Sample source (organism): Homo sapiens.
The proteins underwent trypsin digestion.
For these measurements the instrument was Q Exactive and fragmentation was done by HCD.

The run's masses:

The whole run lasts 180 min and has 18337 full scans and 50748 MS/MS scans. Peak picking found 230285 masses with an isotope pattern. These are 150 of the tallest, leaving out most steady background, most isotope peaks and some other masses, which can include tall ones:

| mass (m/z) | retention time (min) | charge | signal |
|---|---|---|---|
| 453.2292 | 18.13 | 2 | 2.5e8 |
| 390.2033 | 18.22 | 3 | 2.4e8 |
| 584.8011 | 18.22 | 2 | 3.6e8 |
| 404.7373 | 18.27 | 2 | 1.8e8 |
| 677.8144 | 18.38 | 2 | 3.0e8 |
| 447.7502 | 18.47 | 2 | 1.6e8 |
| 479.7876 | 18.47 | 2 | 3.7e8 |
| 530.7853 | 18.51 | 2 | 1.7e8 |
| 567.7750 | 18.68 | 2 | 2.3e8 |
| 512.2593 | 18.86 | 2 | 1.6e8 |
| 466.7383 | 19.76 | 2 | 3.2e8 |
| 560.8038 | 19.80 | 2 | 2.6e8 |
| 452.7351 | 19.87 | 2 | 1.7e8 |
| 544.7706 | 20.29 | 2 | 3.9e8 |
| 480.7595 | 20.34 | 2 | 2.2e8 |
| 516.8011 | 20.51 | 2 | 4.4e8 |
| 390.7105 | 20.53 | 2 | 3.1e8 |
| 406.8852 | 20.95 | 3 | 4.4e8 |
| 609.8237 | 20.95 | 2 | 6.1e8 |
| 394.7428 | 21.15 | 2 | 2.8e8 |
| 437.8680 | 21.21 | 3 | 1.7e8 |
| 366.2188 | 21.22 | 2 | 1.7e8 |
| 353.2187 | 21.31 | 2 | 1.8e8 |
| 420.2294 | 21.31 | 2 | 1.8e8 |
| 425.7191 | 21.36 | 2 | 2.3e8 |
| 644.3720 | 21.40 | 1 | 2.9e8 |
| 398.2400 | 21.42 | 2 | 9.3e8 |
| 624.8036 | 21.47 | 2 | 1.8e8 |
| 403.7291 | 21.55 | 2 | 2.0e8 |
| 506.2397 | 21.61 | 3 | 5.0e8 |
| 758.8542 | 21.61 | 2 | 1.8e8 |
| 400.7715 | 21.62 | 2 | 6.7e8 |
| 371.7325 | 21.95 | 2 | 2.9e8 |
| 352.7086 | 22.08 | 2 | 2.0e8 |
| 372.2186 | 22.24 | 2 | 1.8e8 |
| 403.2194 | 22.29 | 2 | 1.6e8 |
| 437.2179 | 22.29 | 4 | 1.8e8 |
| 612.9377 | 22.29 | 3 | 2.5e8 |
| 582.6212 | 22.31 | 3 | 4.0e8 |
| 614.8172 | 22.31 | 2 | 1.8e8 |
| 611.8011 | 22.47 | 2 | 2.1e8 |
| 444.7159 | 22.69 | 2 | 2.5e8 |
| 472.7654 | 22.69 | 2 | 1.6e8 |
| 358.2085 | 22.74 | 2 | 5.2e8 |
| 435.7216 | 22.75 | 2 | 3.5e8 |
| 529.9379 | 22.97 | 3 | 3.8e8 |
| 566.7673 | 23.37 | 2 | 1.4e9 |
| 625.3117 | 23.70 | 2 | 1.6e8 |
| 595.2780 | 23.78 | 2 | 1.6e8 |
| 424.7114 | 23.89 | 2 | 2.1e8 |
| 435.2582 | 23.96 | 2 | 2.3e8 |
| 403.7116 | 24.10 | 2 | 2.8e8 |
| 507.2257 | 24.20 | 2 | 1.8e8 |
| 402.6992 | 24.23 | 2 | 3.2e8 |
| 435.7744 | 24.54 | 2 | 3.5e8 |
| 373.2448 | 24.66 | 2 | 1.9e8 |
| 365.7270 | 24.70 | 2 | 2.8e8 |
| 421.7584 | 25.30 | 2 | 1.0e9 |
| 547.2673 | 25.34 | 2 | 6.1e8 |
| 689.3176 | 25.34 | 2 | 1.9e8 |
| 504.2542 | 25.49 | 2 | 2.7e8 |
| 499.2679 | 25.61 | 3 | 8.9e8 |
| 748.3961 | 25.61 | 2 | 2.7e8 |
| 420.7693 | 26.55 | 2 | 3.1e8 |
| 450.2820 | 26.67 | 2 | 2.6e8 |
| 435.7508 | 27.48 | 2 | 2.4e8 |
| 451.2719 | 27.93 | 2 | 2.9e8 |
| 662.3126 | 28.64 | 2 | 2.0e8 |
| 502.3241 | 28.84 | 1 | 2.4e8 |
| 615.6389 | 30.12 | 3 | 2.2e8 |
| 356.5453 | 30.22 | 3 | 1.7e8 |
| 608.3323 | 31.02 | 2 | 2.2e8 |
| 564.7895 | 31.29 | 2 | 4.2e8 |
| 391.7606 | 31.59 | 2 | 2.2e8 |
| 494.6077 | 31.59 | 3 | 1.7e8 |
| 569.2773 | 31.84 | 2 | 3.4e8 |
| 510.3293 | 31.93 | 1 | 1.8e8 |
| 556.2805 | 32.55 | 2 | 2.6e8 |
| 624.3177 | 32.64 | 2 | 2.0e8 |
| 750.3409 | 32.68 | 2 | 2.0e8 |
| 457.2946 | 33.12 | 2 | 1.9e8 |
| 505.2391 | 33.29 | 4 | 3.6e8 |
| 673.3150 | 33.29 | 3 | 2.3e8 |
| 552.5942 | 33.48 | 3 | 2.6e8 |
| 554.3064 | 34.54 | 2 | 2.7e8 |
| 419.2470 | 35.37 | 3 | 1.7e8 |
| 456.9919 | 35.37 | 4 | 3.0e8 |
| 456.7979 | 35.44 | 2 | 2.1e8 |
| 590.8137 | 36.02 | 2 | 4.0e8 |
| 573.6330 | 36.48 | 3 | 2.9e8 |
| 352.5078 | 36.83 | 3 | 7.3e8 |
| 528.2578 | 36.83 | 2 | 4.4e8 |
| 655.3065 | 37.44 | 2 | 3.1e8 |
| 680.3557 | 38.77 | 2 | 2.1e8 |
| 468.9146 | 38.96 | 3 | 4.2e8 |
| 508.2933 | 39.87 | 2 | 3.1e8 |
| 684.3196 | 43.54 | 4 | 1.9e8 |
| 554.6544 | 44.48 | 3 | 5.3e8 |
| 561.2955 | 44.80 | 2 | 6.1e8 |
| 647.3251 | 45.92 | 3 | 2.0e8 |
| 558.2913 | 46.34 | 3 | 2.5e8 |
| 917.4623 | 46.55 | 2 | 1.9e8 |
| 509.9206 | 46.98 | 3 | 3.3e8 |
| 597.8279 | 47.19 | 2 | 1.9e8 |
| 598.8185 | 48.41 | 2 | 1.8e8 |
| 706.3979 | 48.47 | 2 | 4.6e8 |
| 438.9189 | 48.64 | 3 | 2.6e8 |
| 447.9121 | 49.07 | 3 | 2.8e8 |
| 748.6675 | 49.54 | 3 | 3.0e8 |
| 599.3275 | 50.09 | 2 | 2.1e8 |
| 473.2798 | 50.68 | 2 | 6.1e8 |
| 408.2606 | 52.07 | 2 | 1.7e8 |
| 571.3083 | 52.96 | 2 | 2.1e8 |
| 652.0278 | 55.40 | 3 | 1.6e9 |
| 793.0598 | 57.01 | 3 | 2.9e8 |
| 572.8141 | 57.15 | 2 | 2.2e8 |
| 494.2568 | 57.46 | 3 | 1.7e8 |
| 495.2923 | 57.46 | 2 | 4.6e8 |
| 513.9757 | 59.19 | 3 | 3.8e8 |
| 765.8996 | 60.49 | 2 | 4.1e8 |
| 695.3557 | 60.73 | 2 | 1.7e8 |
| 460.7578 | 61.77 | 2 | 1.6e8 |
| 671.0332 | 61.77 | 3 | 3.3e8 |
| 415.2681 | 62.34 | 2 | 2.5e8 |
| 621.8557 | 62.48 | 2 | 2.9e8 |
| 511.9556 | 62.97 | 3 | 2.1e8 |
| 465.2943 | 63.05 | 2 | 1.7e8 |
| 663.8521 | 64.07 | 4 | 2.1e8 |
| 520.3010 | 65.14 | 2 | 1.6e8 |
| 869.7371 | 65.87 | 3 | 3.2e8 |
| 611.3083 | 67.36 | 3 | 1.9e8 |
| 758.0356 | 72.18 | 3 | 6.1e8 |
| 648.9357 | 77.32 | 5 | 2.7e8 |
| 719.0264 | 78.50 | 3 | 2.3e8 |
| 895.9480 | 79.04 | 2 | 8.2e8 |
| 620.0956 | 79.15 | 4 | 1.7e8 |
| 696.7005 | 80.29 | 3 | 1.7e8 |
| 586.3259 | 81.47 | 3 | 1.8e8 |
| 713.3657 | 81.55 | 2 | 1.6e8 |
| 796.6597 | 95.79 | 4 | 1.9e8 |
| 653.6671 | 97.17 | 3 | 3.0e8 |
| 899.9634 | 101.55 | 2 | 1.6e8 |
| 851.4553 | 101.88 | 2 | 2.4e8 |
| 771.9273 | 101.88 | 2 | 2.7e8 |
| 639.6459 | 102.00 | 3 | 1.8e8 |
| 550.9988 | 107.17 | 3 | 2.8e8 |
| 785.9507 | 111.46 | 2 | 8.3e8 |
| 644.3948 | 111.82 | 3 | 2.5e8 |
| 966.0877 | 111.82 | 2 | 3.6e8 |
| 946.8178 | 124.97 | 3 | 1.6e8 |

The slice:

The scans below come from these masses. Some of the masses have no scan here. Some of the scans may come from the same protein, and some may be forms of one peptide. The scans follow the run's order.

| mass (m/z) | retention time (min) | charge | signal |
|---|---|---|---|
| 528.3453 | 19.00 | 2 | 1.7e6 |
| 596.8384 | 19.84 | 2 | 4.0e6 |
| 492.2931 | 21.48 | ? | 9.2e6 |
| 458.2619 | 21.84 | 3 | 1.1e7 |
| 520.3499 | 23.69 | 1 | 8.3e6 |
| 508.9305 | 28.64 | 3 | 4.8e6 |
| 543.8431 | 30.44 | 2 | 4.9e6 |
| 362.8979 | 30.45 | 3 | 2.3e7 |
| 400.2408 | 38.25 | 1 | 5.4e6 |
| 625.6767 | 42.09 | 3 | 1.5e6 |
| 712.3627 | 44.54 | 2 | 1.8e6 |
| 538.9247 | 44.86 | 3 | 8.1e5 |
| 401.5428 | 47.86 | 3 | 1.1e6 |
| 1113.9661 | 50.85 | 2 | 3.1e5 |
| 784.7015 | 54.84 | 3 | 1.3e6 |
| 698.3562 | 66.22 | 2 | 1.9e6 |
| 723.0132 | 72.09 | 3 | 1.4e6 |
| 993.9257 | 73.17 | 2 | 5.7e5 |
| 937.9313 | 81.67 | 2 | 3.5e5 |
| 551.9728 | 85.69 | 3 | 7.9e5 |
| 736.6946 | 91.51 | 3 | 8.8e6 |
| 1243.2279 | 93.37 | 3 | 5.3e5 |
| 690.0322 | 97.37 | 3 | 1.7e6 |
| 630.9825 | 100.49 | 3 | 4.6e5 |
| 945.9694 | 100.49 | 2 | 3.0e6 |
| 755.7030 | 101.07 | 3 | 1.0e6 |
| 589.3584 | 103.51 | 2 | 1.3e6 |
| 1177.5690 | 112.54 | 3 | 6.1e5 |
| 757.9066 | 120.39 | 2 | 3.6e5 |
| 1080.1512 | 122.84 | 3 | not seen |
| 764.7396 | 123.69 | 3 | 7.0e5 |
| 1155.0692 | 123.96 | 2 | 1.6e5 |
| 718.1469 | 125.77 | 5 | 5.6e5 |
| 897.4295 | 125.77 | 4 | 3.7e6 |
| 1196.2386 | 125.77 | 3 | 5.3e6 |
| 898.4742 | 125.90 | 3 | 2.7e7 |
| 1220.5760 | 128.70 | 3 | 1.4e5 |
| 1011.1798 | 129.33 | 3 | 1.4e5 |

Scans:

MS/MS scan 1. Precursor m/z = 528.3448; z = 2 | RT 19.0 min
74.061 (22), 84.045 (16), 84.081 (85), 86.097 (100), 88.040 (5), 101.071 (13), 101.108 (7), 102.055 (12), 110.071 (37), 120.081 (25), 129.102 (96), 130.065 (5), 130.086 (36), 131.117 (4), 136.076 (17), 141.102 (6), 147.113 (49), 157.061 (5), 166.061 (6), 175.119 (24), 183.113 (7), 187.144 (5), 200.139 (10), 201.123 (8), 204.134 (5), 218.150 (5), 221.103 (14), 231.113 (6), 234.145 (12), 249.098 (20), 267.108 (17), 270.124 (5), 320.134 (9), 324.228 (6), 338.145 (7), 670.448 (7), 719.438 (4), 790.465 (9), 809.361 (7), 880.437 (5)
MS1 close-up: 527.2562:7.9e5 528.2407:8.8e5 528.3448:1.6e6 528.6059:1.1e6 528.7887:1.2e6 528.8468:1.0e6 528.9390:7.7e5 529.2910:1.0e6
First choice: KKEPLIISK, probability 0.80; alternatively KKEPLILSK, probability 0.05
Explained peaks, taking the likeliest candidate: 147.11 (y1), 234.15 (y2), 670.45 (y6), 129.10 (y1-H2O), 130.09 (y1-NH3), 101.11 (a1), 324.23 (int PLI), 84.05 (imm E-H2O), 84.08 (imm K-NH3), 86.10 (imm L/I), 102.06 (imm E)

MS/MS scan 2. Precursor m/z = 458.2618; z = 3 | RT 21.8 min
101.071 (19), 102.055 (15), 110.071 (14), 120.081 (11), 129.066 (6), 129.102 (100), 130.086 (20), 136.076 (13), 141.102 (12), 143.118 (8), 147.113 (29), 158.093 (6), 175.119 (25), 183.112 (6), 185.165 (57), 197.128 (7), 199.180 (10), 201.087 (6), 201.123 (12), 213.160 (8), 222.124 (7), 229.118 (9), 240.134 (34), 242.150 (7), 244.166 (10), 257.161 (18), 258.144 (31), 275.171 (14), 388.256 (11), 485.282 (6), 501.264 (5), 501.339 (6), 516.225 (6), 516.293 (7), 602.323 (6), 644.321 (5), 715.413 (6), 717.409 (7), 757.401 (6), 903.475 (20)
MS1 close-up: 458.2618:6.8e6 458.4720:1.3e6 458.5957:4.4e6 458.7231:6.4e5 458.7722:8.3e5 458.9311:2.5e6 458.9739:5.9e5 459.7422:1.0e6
First choice: VETADLKEVLAGK, probability 0.95
Explained peaks: 147.11 (y1), 275.17 (y3), 388.26 (y4), 244.17 (y5^2+), 229.12 (b2), 516.23 (b5), 757.40 (b7), 129.10 (y1-H2O), 130.09 (y1-NH3), 257.16 (y3-H2O), 258.14 (y3-NH3), 201.12 (a2), 242.15 (int LAG), 102.06 (imm E)

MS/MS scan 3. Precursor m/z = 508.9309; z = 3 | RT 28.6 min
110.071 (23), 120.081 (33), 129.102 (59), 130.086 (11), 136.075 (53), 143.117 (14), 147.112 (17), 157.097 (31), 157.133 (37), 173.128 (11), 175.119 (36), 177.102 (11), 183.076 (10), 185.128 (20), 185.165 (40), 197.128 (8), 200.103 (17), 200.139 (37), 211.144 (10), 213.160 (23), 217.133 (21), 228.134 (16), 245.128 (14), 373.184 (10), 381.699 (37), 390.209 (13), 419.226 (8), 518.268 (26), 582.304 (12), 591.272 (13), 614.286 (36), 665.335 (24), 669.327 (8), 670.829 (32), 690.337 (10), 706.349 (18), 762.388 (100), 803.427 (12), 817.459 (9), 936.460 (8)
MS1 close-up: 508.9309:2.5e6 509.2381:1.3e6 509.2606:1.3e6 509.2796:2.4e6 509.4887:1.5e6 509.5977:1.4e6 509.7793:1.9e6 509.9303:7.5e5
First choice: LALGGC[Carbamidomethyl]TNRPFYR, probability 0.90
Explained peaks: 175.12 (y1), 582.30 (y4), 614.29 (y10^2+), 670.83 (y11^2+), 706.35 (y12^2+), 185.13 (b2), 936.46 (y7-NH3), 157.13 (a2), 228.13 (int LGG), 120.08 (imm F), 136.08 (imm Y)

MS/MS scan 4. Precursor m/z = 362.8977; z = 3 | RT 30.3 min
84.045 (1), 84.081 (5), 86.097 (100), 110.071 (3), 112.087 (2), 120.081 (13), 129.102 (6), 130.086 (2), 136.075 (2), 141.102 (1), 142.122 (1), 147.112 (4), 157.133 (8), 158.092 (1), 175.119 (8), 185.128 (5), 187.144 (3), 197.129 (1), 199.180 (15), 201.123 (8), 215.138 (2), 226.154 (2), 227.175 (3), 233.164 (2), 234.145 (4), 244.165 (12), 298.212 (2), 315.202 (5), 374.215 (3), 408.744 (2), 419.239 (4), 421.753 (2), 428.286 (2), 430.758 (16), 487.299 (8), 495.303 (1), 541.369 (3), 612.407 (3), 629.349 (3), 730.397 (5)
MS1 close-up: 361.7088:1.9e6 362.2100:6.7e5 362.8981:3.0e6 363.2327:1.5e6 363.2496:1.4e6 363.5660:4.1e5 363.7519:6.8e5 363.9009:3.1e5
First choice: IILTARPFR, probability 0.99
Explained peaks: 175.12 (y1), 419.24 (y3), 374.22 (y6^2+), 430.76 (y7^2+), 487.30 (y8^2+), 227.18 (b2), 158.09 (y1-NH3), 629.35 (y5-NH3), 730.40 (y6-NH3), 421.75 (y7-H2O^2+), 199.18 (a2), 187.14 (int LT-CO), 197.13 (int LT-H2O), 215.14 (int LT), 86.10 (imm L/I), 112.09 (imm R-NH3), 120.08 (imm F)

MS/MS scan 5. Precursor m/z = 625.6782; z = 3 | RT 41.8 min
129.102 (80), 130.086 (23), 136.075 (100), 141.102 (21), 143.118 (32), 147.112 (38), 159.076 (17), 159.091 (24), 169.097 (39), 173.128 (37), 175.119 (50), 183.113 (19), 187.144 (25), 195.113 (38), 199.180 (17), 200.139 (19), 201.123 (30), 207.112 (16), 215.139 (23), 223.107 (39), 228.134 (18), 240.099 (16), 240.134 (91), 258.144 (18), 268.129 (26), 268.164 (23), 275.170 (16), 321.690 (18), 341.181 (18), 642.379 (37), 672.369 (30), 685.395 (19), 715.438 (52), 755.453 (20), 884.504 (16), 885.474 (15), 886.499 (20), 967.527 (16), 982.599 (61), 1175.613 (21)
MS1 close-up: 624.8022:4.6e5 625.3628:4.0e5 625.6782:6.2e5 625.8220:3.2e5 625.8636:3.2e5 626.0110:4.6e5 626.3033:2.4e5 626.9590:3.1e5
First choice: no peptide assigned

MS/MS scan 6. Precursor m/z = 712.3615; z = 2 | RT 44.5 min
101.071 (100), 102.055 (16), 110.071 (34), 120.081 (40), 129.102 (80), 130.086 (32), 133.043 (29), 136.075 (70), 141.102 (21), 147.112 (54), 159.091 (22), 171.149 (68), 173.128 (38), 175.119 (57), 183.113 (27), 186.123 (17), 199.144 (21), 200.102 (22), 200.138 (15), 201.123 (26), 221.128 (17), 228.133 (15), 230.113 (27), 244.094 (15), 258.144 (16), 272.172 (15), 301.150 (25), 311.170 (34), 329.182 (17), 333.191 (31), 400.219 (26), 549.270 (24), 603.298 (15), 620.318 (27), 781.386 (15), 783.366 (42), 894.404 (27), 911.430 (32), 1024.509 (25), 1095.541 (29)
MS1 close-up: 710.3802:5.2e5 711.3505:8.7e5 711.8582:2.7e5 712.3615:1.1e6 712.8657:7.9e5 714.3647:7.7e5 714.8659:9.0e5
First choice: VTQAIQSFC[Carbamidomethyl]LEK, probability 0.90
Explained peaks: 147.11 (y1), 549.27 (y4), 783.37 (y6), 911.43 (y7), 1024.51 (y8), 1095.54 (y9), 201.12 (b2), 329.18 (b3), 400.22 (b4), 129.10 (y1-H2O), 130.09 (y1-NH3), 258.14 (y2-H2O), 894.40 (y7-NH3), 603.30 (y10-H2O^2+), 183.11 (b2-H2O), 311.17 (b3-H2O), 173.13 (a2), 301.15 (int TQA), 101.07 (imm Q), 102.06 (imm E), 120.08 (imm F), 133.04 (imm C(cam))

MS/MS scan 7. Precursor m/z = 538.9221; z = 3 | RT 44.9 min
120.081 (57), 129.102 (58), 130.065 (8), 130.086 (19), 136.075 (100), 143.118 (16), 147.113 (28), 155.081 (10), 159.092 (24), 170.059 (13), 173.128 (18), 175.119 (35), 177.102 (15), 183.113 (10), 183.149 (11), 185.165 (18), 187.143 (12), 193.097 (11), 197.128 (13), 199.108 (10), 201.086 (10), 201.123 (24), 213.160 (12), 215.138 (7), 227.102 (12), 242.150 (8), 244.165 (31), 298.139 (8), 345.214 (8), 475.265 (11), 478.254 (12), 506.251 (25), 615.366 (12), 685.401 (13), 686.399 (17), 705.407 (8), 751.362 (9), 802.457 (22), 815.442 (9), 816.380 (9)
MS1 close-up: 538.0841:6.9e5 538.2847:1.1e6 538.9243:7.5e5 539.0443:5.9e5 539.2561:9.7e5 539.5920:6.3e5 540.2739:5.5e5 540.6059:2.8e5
First choice: RWYPEEYEFAPK, probability 0.90
Explained peaks: 147.11 (y1), 244.17 (y2), 506.25 (b3), 129.10 (y1-H2O), 130.09 (y1-NH3), 478.25 (a3), 120.08 (imm F), 136.08 (imm Y), 159.09 (imm W)

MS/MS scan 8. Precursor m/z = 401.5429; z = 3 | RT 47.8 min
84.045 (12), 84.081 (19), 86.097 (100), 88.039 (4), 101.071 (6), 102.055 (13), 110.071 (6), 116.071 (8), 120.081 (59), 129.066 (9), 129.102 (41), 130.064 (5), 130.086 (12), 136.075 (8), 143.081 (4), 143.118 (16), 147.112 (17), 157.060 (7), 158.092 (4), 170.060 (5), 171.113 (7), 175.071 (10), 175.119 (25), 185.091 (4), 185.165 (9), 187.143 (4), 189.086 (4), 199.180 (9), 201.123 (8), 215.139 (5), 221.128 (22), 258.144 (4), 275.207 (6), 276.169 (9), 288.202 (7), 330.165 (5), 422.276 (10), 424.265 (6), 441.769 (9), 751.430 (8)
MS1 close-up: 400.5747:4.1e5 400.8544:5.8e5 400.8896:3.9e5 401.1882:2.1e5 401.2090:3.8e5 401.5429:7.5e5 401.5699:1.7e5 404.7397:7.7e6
First choice: DLTPTQC[Carbamidomethyl]VLR, probability 0.90
Explained peaks: 175.12 (y1), 288.20 (y2), 330.17 (b3), 158.09 (y1-NH3), 88.04 (a1), 201.12 (a2), 84.05 (imm Q-NH3), 86.10 (imm L/I), 101.07 (imm Q)

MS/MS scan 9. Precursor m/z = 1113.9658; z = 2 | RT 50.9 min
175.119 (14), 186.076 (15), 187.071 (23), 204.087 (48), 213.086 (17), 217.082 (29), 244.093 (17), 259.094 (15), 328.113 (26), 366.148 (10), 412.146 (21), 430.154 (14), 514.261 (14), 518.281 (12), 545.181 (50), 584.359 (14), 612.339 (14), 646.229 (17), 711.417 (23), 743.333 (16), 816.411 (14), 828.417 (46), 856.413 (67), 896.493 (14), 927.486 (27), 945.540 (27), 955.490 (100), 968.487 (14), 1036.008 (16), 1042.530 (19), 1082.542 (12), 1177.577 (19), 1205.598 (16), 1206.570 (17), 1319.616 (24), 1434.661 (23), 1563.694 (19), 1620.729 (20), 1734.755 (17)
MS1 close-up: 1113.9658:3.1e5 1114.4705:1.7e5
First choice: EDIRDNIVSYNDEGGGEEDT, probability 0.99
Explained peaks: 514.26 (b4), 743.33 (b6), 856.41 (b7), 955.49 (b8), 1042.53 (b9), 1205.60 (b10), 1319.62 (b11), 1434.66 (b12), 1563.69 (b13), 1620.73 (b14), 1734.76 (b16), 646.23 (y7-H2O), 217.08 (a2), 828.42 (a7), 927.49 (a8), 187.07 (int EG), 244.09 (int EGG), 259.09 (int EE)

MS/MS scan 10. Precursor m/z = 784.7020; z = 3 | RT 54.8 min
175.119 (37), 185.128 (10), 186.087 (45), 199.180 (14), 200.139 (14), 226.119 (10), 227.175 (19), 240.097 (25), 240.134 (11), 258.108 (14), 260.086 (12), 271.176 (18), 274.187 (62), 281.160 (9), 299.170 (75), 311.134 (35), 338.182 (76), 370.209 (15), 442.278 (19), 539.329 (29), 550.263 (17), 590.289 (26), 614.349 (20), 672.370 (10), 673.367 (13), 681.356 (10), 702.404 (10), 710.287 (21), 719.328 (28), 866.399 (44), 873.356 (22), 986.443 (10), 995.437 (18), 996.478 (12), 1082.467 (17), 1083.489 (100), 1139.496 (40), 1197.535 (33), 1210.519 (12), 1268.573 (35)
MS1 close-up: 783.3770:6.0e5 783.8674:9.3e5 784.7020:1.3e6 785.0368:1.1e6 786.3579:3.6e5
First choice: EQALKELSDQAGSEFENSDVR, probability 0.99
Explained peaks: 175.12 (y1), 274.19 (y2), 590.29 (y5), 719.33 (y6), 866.40 (y7), 995.44 (y8), 1082.47 (y9), 1139.50 (y10), 1210.52 (y11), 258.11 (b2), 240.10 (b2-H2O), 311.13 (b3-H2O), 681.36 (b6-H2O)
Probably co-isolated: NALANPLYC[Carbamidomethyl]PDYR (2+, m/z 783.87): 186.09 (b2), 299.17 (b3), 338.18 (y2), 370.21 (b4), 550.26 (y4), 710.29 (y5), 873.36 (y6), 986.44 (y7), 1083.49 (y8), 1197.54 (y9), 1268.57 (y10)

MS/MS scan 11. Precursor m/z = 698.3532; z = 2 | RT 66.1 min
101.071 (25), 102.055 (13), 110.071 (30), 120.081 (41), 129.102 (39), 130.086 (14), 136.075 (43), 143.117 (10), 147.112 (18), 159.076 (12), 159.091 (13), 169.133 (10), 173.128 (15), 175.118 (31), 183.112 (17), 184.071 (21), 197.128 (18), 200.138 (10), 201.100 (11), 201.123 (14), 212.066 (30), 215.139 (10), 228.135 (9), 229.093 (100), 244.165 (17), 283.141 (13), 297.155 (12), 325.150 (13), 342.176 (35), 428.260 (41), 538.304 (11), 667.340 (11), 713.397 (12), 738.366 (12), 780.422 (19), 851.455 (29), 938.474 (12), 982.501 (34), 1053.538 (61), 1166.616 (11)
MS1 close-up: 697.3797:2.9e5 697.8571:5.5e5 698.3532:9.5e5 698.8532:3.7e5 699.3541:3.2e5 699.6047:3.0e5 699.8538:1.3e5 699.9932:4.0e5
First choice: LSAGESISLDEFK, probability 0.90
Explained peaks: 147.11 (y1), 738.37 (y6), 851.46 (y7), 938.47 (y8), 201.12 (b2), 129.10 (y1-H2O), 130.09 (y1-NH3), 183.11 (b2-H2O), 173.13 (a2), 244.17 (a3), 102.06 (imm E), 120.08 (imm F)

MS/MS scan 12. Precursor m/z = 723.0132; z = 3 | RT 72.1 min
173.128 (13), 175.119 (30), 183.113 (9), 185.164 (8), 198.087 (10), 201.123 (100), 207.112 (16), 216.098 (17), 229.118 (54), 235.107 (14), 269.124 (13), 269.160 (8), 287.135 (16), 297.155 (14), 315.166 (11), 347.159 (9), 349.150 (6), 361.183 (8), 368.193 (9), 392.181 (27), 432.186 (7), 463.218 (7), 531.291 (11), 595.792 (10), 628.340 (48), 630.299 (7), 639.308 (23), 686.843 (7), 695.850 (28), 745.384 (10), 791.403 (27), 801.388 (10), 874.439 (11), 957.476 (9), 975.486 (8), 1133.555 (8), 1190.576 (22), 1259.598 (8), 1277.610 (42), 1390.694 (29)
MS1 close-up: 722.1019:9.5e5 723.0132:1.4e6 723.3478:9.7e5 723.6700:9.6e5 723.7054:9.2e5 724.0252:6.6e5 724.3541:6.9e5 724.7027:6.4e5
First choice: no peptide assigned

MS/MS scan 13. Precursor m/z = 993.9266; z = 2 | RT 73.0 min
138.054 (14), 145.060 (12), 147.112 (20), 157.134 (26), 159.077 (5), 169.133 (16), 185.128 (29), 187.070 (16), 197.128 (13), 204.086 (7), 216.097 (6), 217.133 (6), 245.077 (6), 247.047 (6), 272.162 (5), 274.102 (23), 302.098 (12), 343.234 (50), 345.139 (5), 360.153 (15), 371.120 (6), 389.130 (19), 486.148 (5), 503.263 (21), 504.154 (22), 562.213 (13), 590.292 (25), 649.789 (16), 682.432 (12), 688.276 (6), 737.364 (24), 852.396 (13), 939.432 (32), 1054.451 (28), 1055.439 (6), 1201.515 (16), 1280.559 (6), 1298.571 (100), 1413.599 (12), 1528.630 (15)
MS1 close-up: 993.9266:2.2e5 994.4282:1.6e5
First choice: unknown

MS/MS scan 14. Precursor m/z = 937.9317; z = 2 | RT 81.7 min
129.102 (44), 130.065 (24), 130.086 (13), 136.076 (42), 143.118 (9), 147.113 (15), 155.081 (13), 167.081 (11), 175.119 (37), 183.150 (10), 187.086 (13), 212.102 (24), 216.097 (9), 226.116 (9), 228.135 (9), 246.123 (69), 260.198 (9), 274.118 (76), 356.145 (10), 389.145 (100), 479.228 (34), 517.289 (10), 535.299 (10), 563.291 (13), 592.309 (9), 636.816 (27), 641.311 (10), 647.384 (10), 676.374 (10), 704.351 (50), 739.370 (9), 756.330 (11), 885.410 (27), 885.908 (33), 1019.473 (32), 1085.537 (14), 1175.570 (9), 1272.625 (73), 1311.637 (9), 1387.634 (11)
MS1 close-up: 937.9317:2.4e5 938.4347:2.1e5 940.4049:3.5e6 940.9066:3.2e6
First choice: SWDVDPGVC[Carbamidomethyl]NLDEQLK, probability 0.99
Explained peaks: 147.11 (y1), 260.20 (y2), 1019.47 (y8), 1175.57 (y10), 1272.63 (y11), 636.82 (y11^2+), 274.12 (b2), 389.15 (b3), 129.10 (y1-H2O), 130.09 (y1-NH3), 885.41 (y15-H2O^2+), 885.91 (y15-NH3^2+), 246.12 (a2), 155.08 (int PG), 228.14 (int NL), 641.31 (int PGVC[Carbamidomethyl]NL)

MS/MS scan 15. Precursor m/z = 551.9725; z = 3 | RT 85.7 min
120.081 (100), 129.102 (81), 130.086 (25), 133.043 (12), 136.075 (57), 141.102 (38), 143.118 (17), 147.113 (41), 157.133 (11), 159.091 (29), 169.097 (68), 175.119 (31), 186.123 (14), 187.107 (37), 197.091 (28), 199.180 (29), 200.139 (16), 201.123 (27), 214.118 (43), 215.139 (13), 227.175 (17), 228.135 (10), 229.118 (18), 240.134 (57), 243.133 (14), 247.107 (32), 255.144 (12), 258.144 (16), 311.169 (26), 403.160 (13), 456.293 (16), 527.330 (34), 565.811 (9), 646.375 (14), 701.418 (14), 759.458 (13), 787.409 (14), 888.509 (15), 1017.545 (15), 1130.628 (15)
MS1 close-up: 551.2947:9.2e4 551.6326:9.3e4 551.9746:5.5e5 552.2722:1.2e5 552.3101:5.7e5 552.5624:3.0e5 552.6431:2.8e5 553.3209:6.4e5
First choice: VNPAAALEELEKIEK, probability 0.99
Explained peaks: 147.11 (y1), 646.38 (y5), 759.46 (y6), 888.51 (y7), 1017.55 (y8), 1130.63 (y9), 214.12 (b2), 311.17 (b3), 129.10 (y1-H2O), 130.09 (y1-NH3), 258.14 (y2-H2O), 197.09 (b2-NH3), 186.12 (a2), 240.13 (int PAA)

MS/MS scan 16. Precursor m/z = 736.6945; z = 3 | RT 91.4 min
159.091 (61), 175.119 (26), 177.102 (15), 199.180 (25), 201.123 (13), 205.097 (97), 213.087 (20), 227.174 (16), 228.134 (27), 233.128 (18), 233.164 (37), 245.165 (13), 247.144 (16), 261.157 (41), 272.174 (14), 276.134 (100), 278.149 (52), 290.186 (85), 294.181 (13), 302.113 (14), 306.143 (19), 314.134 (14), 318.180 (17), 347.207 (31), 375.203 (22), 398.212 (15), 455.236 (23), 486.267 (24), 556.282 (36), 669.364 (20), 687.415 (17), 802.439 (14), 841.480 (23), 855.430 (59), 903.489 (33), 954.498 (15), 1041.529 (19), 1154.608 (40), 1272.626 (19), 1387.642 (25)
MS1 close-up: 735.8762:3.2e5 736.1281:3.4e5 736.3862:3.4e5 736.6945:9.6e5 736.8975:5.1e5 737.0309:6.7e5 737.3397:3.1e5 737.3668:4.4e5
First choice: FGAVFLWDSGSSVGEITGHNK, probability 0.99
Explained peaks: 261.16 (y2), 398.21 (y3), 455.24 (y4), 556.28 (y5), 669.36 (y6), 855.43 (y8), 954.50 (y9), 1041.53 (y10), 1272.63 (y13), 1387.64 (y14), 205.10 (b2), 276.13 (b3), 375.20 (b4), 177.10 (a2), 347.21 (a4), 228.13 (int GAV), 247.14 (int VF), 302.11 (int WD), 318.18 (int AVF), 159.09 (imm W)

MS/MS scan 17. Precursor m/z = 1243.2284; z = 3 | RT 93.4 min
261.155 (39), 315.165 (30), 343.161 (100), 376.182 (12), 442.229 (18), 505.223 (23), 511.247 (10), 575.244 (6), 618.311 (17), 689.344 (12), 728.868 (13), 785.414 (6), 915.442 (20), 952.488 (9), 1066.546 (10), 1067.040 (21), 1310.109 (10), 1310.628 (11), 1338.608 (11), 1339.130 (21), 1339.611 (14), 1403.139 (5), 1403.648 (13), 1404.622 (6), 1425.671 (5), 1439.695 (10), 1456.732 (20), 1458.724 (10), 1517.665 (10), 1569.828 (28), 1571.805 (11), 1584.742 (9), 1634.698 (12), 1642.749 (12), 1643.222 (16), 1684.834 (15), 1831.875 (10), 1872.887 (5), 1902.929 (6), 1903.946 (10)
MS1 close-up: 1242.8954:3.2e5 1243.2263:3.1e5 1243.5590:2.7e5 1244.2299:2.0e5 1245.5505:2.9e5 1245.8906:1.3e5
First choice: DNIVSYNDEGGGEEDTQAFDIGTLRNPEAIEDNK at M+2, probability 0.90; alternatively DNIVSYN[Deamidated]DEGGGEEDTQAFDIGTLRNPEAIEDNK at M+1, probability 0.05
Explained peaks, taking the likeliest candidate: 261.16 (y2), 376.18 (y3), 505.22 (y4), 618.31 (y5), 689.34 (y6), 915.44 (y8), 1456.73 (y13), 728.87 (y13^2+), 1569.83 (y14), 785.41 (y14^2+), 1684.83 (y15), 1902.93 (y17), 1066.55 (y19^2+), 1310.11 (y24^2+), 1338.61 (y25^2+), 1403.14 (y26^2+), 1517.67 (y28^2+), 1642.75 (y30^2+), 343.16 (b3), 442.23 (b4), 1439.70 (y13-NH3), 511.25 (b5-H2O), 315.17 (a3), 1067.04 (y19^2+ isotope), 1403.65 (y26^2+ isotope), 1903.95 (y17 isotope)

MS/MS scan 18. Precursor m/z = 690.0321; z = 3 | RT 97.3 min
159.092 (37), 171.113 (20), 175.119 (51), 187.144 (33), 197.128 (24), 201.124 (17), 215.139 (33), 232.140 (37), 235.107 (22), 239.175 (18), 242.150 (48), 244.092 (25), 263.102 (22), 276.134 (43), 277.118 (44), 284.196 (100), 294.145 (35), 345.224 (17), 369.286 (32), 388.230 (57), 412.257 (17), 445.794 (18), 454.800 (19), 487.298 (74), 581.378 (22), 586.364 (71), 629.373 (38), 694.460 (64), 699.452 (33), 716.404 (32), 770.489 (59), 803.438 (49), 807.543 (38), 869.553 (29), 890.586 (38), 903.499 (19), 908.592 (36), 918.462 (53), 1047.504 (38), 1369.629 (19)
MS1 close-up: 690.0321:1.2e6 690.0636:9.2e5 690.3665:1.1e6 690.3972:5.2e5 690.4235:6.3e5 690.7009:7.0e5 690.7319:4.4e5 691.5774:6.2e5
First choice: FDSSYDRNTLVAIVVGVGR, probability 0.99
Explained peaks: 175.12 (y1), 232.14 (y2), 388.23 (y4), 487.30 (y5), 586.36 (y6), 699.45 (y7), 770.49 (y8), 869.55 (y9), 903.50 (y17^2+), 263.10 (b2), 1369.63 (b12), 235.11 (a2), 284.20 (int LVA)

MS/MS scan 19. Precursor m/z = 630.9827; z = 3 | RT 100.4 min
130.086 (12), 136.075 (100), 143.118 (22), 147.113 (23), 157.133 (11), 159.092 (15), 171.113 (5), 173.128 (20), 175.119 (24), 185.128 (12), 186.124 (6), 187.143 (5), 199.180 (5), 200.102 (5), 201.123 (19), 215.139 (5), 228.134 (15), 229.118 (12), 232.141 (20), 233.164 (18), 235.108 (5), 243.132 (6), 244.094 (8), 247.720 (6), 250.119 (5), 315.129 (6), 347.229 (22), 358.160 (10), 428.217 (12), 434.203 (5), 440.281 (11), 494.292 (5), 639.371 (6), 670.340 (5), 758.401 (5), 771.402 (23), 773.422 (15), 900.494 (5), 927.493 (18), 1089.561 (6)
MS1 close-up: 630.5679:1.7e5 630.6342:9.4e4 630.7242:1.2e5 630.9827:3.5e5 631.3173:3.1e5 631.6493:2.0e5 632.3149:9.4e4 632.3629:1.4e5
First choice: IAQDLEMYGVNYFSIK, probability 0.99
Explained peaks: 147.11 (y1), 347.23 (y3), 494.29 (y4), 771.40 (y6), 927.49 (y8), 185.13 (b2), 428.22 (b4), 670.34 (b6), 130.09 (y1-NH3), 157.13 (a2), 173.13 (int SI-CO), 200.10 (int AQ), 201.12 (int SI), 215.14 (int LE-CO), 229.12 (int DL), 235.11 (int FS), 243.13 (int LE), 244.09 (int QD), 315.13 (int AQD), 358.16 (int DLE), 434.20 (int YGVN), 136.08 (imm Y)

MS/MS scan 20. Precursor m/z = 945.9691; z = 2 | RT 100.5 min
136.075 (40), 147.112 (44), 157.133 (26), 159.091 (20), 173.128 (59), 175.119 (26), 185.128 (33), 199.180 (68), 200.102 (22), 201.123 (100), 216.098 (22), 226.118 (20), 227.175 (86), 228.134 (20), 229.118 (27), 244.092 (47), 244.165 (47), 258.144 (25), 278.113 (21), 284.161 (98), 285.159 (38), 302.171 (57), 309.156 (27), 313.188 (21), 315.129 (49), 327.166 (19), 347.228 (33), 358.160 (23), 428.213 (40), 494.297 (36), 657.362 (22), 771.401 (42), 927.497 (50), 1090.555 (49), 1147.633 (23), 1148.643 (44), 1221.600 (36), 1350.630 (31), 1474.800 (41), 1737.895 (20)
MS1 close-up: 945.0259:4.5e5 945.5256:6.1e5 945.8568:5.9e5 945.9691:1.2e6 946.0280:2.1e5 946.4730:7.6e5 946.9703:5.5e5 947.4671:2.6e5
The same neutral mass as scan 19, at another charge and at about the same time. The peaks in common include scan 19's b2, b4, y1, y3, y4, y6 and y8.
First choice: IAQDLEMYGVNYFSIK, probability 0.99
Explained peaks: 147.11 (y1), 347.23 (y3), 494.30 (y4), 657.36 (y5), 771.40 (y6), 927.50 (y8), 1090.56 (y9), 1221.60 (y10), 1350.63 (y11), 185.13 (b2), 313.19 (b3), 428.21 (b4), 157.13 (a2), 315.13 (int AQD), 358.16 (int DLE), 136.08 (imm Y)

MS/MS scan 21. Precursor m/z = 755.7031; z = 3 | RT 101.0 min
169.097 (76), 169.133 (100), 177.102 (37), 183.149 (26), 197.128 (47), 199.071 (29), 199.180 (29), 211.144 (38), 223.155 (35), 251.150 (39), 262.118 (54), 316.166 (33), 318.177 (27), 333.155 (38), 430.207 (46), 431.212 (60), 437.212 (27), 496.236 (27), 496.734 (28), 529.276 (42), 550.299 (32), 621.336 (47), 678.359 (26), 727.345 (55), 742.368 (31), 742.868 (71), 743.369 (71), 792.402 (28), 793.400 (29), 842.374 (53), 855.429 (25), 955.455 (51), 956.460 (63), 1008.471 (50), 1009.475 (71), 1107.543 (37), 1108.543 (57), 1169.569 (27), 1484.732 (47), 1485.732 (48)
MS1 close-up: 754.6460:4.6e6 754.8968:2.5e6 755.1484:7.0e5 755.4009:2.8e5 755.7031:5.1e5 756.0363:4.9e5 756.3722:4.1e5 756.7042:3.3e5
First choice: [Carbamidomethyl]-FGAVFLWDSGSSVGEITGHNK, probability 0.35
Explained peaks: 855.43 (y8), 262.12 (b2), 333.16 (b3), 177.10 (a1)

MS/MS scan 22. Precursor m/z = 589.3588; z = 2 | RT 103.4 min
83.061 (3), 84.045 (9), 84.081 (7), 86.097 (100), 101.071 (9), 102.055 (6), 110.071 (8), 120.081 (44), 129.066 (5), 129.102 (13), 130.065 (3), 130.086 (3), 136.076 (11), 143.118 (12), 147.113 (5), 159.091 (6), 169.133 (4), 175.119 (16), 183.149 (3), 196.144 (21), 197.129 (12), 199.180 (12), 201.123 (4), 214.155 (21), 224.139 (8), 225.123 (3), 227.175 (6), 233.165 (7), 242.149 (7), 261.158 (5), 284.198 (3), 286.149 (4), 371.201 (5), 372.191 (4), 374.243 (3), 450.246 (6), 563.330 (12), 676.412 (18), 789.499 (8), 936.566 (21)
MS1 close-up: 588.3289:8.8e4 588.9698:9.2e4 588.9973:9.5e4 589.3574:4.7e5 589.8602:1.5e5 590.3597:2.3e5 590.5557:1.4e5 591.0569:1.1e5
First choice: QIFILLFQR, probability 0.99
Explained peaks: 175.12 (y1), 450.25 (y3), 563.33 (y4), 676.41 (y5), 789.50 (y6), 936.57 (y7), 242.15 (b2), 286.15 (y2-NH3), 224.14 (b2-H2O), 225.12 (b2-NH3), 372.19 (b3-NH3), 101.07 (a1), 214.16 (a2), 199.18 (int IL-CO), 227.18 (int IL), 233.17 (int IF-CO), 261.16 (int IF), 374.24 (int IFI), 84.05 (imm Q-NH3), 86.10 (imm L/I), 120.08 (imm F)

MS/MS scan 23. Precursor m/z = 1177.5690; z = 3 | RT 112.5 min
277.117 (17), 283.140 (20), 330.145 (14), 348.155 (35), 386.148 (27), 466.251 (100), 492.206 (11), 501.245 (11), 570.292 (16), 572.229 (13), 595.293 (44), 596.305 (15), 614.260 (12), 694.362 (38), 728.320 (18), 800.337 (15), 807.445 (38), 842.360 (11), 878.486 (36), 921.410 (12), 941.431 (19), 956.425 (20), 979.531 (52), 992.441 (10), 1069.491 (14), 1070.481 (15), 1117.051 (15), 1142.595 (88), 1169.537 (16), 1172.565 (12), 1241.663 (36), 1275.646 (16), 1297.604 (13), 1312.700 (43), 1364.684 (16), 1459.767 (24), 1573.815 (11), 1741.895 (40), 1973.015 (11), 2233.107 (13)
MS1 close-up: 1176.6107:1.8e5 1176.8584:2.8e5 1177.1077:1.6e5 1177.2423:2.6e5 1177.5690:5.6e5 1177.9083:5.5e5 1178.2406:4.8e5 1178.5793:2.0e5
First choice: not identified

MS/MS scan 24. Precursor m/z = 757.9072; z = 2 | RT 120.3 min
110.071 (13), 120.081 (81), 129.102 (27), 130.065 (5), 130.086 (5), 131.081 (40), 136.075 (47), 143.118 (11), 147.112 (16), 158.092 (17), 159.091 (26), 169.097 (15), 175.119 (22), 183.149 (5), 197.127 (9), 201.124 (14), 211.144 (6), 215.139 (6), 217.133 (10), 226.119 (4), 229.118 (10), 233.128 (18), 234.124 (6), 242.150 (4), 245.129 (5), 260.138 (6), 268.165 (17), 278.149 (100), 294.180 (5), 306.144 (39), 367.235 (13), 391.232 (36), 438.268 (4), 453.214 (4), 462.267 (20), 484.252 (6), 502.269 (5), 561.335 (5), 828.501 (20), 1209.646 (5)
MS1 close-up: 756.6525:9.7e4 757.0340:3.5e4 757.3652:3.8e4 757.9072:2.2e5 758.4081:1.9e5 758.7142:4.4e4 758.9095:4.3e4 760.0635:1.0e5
First choice: [Carbamidomethyl]-TFFSFPAVVAPFK, probability 0.65
Explained peaks: 147.11 (y1), 294.18 (y2), 391.23 (y3), 462.27 (y4), 561.34 (y5), 828.50 (y8), 1209.65 (y11), 306.14 (b2), 453.21 (b3), 129.10 (y1-H2O), 130.09 (y1-NH3), 131.08 (a1), 278.15 (a2), 169.10 (int PA), 217.13 (int FP-CO), 245.13 (int FP), 268.17 (int PAV), 367.24 (int PAVV), 438.27 (int PAVVA), 120.08 (imm F)

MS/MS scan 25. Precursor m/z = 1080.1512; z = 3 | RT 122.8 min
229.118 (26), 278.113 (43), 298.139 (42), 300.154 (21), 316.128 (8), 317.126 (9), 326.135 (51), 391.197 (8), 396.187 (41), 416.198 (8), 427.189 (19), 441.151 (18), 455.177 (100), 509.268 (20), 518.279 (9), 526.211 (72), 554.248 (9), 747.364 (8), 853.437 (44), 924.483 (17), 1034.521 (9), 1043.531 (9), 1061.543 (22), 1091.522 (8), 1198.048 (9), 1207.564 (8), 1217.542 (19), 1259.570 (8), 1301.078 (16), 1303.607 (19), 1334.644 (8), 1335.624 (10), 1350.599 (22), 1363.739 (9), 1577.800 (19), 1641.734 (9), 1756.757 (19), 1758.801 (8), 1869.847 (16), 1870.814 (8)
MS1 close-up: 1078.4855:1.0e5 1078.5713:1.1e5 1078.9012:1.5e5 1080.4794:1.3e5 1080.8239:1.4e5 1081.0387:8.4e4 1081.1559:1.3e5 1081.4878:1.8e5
First choice: [Gln->pyro-Glu]-QDVEALWENMAVIDC[Carbamidomethyl]FASDHAPHTLEEK, probability 0.90
Explained peaks: 518.28 (y4), 853.44 (y7), 924.48 (y8), 1061.54 (y9), 1334.64 (y12), 1641.73 (y14), 1756.76 (y15), 1869.85 (y16), 1207.56 (y21^2+), 326.14 (b3), 455.18 (b4), 526.21 (b5), 1043.53 (y9-H2O), 298.14 (a3), 229.12 (int VE), 300.15 (int VEA), 316.13 (int WE), 317.13 (int NMA), 416.20 (int NMAV)

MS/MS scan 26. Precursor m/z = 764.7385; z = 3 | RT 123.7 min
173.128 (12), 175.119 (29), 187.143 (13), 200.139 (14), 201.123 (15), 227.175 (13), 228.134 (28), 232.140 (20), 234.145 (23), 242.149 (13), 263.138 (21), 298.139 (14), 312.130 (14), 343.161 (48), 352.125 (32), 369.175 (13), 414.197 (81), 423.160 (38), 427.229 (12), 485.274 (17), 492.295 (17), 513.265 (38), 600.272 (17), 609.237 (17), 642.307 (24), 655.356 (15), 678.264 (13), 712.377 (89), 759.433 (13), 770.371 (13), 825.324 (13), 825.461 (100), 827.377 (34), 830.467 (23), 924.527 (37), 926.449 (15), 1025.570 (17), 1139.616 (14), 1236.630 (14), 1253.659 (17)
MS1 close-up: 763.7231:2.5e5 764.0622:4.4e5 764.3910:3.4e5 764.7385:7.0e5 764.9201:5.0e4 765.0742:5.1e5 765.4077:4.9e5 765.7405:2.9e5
First choice: [Carbamidomethyl]-LGDAVEQGVINNTVLGYFIGR, probability 0.75
Explained peaks: 175.12 (y1), 232.14 (y2), 492.30 (y4), 655.36 (y5), 712.38 (y6), 825.46 (y7), 924.53 (y8), 1025.57 (y9), 1139.62 (y10), 1253.66 (y11), 228.13 (b2), 343.16 (b3), 414.20 (b4), 513.27 (b5), 642.31 (b6), 770.37 (b7), 926.45 (b9), 1236.63 (y11-NH3), 200.14 (a2), 485.27 (a5), 173.13 (int TV-CO), 201.12 (int TV)

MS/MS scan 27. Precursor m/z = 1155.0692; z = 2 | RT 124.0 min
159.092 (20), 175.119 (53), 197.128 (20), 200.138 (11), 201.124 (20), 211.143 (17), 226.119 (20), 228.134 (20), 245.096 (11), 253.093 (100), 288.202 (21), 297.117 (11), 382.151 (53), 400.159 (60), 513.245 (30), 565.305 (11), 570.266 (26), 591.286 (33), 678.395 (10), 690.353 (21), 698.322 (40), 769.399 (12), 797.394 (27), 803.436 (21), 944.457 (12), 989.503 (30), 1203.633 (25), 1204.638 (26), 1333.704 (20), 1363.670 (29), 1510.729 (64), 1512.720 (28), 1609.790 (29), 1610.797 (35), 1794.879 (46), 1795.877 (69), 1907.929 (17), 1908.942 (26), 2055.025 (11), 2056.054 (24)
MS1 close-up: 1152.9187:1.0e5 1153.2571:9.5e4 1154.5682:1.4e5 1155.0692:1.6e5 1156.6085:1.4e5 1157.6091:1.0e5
First choice: HDFLGQVFC[Carbamidomethyl]TLGEIVGSQGSR at M+2, probability 0.99
Explained peaks: 175.12 (y1), 591.29 (y6), 690.35 (y7), 803.44 (y8), 989.50 (y10), 1203.63 (y12), 1363.67 (y13), 1510.73 (y14), 1609.79 (y15), 1794.88 (y17), 2055.03 (y19), 253.09 (b2), 400.16 (b3), 513.25 (b4), 570.27 (b5), 698.32 (b6), 797.39 (b7), 944.46 (b8), 382.15 (b3-H2O), 769.40 (a7), 200.14 (int QV-CO), 228.13 (int QV), 1204.64 (y12 isotope), 1610.80 (y15 isotope), 1795.88 (y17 isotope)

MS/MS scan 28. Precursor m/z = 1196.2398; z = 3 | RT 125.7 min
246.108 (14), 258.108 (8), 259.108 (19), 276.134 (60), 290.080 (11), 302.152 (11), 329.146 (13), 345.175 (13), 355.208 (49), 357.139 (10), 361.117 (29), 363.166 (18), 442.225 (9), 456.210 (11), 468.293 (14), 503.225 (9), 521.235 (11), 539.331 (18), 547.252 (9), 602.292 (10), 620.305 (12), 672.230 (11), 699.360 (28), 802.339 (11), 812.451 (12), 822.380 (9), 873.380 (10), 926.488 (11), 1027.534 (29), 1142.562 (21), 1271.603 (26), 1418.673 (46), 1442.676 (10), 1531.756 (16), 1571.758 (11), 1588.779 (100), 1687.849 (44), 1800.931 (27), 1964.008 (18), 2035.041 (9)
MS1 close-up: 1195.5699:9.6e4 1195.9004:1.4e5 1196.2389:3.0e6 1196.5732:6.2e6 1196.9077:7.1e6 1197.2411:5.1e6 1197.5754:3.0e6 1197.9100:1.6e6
First choice: FQSSAVMALQEAC[Carbamidomethyl]EAYLVGLFEDTNLC[Carbamidomethyl]AIHAK, probability 0.99
Explained peaks: 355.21 (y3), 468.29 (y4), 539.33 (y5), 699.36 (y6), 812.45 (y7), 926.49 (y8), 1027.53 (y9), 1142.56 (y10), 1271.60 (y11), 1418.67 (y12), 1531.76 (y13), 1588.78 (y14), 1687.85 (y15), 1800.93 (y16), 1964.01 (y17), 2035.04 (y18), 276.13 (b2), 363.17 (b3), 521.24 (b5), 620.31 (b6), 822.38 (b8), 1571.76 (y14-NH3), 259.11 (b2-NH3), 503.23 (b5-H2O), 602.29 (b6-H2O), 246.11 (int SSA), 258.11 (int QE), 290.08 (int C[Carbamidomethyl]E), 302.15 (int AVM), 329.15 (int QEA), 345.18 (int SSAV), 361.12 (int EAC[Carbamidomethyl])

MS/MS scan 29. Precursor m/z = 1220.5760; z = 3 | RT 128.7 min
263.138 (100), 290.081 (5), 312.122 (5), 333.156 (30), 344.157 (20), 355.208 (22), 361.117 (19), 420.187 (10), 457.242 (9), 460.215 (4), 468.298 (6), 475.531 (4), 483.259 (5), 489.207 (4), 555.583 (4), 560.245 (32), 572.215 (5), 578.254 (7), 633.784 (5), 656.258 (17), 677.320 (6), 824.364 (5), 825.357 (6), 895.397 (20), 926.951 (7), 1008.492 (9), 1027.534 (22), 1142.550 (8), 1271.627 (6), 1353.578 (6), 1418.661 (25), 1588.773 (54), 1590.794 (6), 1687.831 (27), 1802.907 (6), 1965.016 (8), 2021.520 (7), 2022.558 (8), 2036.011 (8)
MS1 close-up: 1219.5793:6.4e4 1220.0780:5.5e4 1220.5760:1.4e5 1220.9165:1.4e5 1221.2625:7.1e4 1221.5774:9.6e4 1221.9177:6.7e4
First choice: [Carbamidomethyl]-FQSSAVM[Oxidation]ALQEAC[Carbamidomethyl]EAYLVGLFEDTNLC[Carbamidomethyl]AIHAK, probability 0.40
Explained peaks: 355.21 (y3), 468.30 (y4), 1027.53 (y9), 1142.55 (y10), 1271.63 (y11), 1418.66 (y12), 1588.77 (y14), 1687.83 (y15), 333.16 (b2), 420.19 (b3), 578.25 (b5), 677.32 (b6), 824.36 (b7), 895.40 (b8), 1008.49 (b9), 489.21 (b4-H2O), 560.25 (b5-H2O), 290.08 (int C[Carbamidomethyl]E), 361.12 (int EAC[Carbamidomethyl])

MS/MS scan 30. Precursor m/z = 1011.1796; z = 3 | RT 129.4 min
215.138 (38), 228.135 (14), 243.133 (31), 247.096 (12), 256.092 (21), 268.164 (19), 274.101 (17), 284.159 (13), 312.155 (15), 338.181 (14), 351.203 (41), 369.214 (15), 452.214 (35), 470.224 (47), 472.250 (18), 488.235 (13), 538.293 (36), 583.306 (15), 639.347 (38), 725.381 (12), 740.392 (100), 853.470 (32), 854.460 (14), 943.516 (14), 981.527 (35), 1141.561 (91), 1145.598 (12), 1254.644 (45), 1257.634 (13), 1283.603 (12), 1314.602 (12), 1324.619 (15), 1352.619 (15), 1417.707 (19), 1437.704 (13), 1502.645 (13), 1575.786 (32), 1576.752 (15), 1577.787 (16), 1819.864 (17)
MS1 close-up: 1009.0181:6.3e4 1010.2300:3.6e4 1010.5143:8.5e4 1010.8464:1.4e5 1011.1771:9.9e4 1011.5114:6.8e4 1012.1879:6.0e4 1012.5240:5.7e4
First choice: DASLTLPGLTIQDEGTYIC[Carbamidomethyl]QITTSLYR at M+2, probability 0.98
Explained peaks: 338.18 (y2), 538.29 (y4), 639.35 (y5), 740.39 (y6), 853.47 (y7), 981.53 (y8), 1141.56 (y9), 1254.64 (y10), 1417.71 (y11), 1575.79 (y13), 1819.86 (y15), 274.10 (b3), 488.24 (b5), 256.09 (b3-H2O), 470.22 (b5-H2O), 583.31 (b6-H2O), 1437.70 (b14-NH3), 215.14 (int LT), 268.16 (int LPG), 369.21 (int TLPG)

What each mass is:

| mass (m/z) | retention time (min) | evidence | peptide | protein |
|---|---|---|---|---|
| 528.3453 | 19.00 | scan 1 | KKEPLIISK (I or L uncertain) | CDH6 (or a close relative) |
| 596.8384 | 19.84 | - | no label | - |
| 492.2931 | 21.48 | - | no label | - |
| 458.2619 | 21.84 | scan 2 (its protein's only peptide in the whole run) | VETADLKEVLAGK | PCNT (rests on one peptide) |
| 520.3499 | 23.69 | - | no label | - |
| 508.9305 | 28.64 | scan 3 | LALGGC[Carbamidomethyl]TNRPFYR | MRPS16 |
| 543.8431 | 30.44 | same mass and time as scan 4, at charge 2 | IILTARPFR | GANAB |
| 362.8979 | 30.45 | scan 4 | IILTARPFR | GANAB |
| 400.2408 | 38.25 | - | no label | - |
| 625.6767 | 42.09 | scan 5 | no label | - |
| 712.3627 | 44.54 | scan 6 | VTQAIQSFC[Carbamidomethyl]LEK | MRE11 |
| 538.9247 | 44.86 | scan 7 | RWYPEEYEFAPK | REXO2 |
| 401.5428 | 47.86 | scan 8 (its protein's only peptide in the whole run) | DLTPTQC[Carbamidomethyl]VLR | MAP3K12 (rests on one peptide) |
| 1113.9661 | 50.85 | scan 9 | EDIRDNIVSYNDEGGGEEDT | CDH6 (or a close relative) |
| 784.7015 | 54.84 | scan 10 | EQALKELSDQAGSEFENSDVR | HSPA12A |
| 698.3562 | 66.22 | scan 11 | LSAGESISLDEFK | MICU2 |
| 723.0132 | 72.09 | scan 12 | no label | - |
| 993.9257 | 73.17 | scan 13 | no label | - |
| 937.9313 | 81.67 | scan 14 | SWDVDPGVC[Carbamidomethyl]NLDEQLK | MAP1S |
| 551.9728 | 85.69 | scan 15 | VNPAAALEELEKIEK | UTP14A |
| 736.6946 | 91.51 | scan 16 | FGAVFLWDSGSSVGEITGHNK | WDR1 |
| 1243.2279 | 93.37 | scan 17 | DNIVSYNDEGGGEEDTQAFDIGTLRNPEAIEDNK at M+2 | CDH6 |
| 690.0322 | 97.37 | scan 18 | FDSSYDRNTLVAIVVGVGR | FKBP10 |
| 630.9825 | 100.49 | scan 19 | IAQDLEMYGVNYFSIK | MSN |
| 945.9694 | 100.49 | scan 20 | IAQDLEMYGVNYFSIK | MSN |
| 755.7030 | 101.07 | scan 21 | [Carbamidomethyl]-FGAVFLWDSGSSVGEITGHNK (only a guess) | WDR1, if the peptide is right |
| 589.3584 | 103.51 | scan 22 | QIFILLFQR | CSE1L |
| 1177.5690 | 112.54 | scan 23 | no label | - |
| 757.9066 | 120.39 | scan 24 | [Carbamidomethyl]-TFFSFPAVVAPFK (uncertain) | GARS1, if the peptide is right |
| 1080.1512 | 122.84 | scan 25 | [Gln->pyro-Glu]-QDVEALWENMAVIDC[Carbamidomethyl]FASDHAPHTLEEK | CAD |
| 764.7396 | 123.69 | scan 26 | [Carbamidomethyl]-LGDAVEQGVINNTVLGYFIGR (uncertain) | GARS1, if the peptide is right |
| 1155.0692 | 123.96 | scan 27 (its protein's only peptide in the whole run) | HDFLGQVFC[Carbamidomethyl]TLGEIVGSQGSR at M+2 | CPNE8 (rests on one peptide) |
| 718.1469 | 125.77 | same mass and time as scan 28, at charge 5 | FQSSAVMALQEAC[Carbamidomethyl]EAYLVGLFEDTNLC[Carbamidomethyl]AIHAK | H3C1 |
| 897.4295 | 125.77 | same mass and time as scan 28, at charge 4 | FQSSAVMALQEAC[Carbamidomethyl]EAYLVGLFEDTNLC[Carbamidomethyl]AIHAK | H3C1 |
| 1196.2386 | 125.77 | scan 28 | FQSSAVMALQEAC[Carbamidomethyl]EAYLVGLFEDTNLC[Carbamidomethyl]AIHAK | H3C1 |
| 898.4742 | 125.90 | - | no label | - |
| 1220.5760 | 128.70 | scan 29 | [Carbamidomethyl]-FQSSAVM[Oxidation]ALQEAC[Carbamidomethyl]EAYLVGLFEDTNLC[Carbamidomethyl]AIHAK (only a guess) | H3C1, if the peptide is right |
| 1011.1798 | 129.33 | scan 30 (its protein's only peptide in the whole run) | DASLTLPGLTIQDEGTYIC[Carbamidomethyl]QITTSLYR at M+2 | TAPBPL (rests on one peptide) |

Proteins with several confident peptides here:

- Scans 1, 9 and 17: 3 peptides of Cadherin-6 (CDH6, P55285). These scans cover residues 641-687 of its 790 residues. 2 of the peptides could also come from a close relative.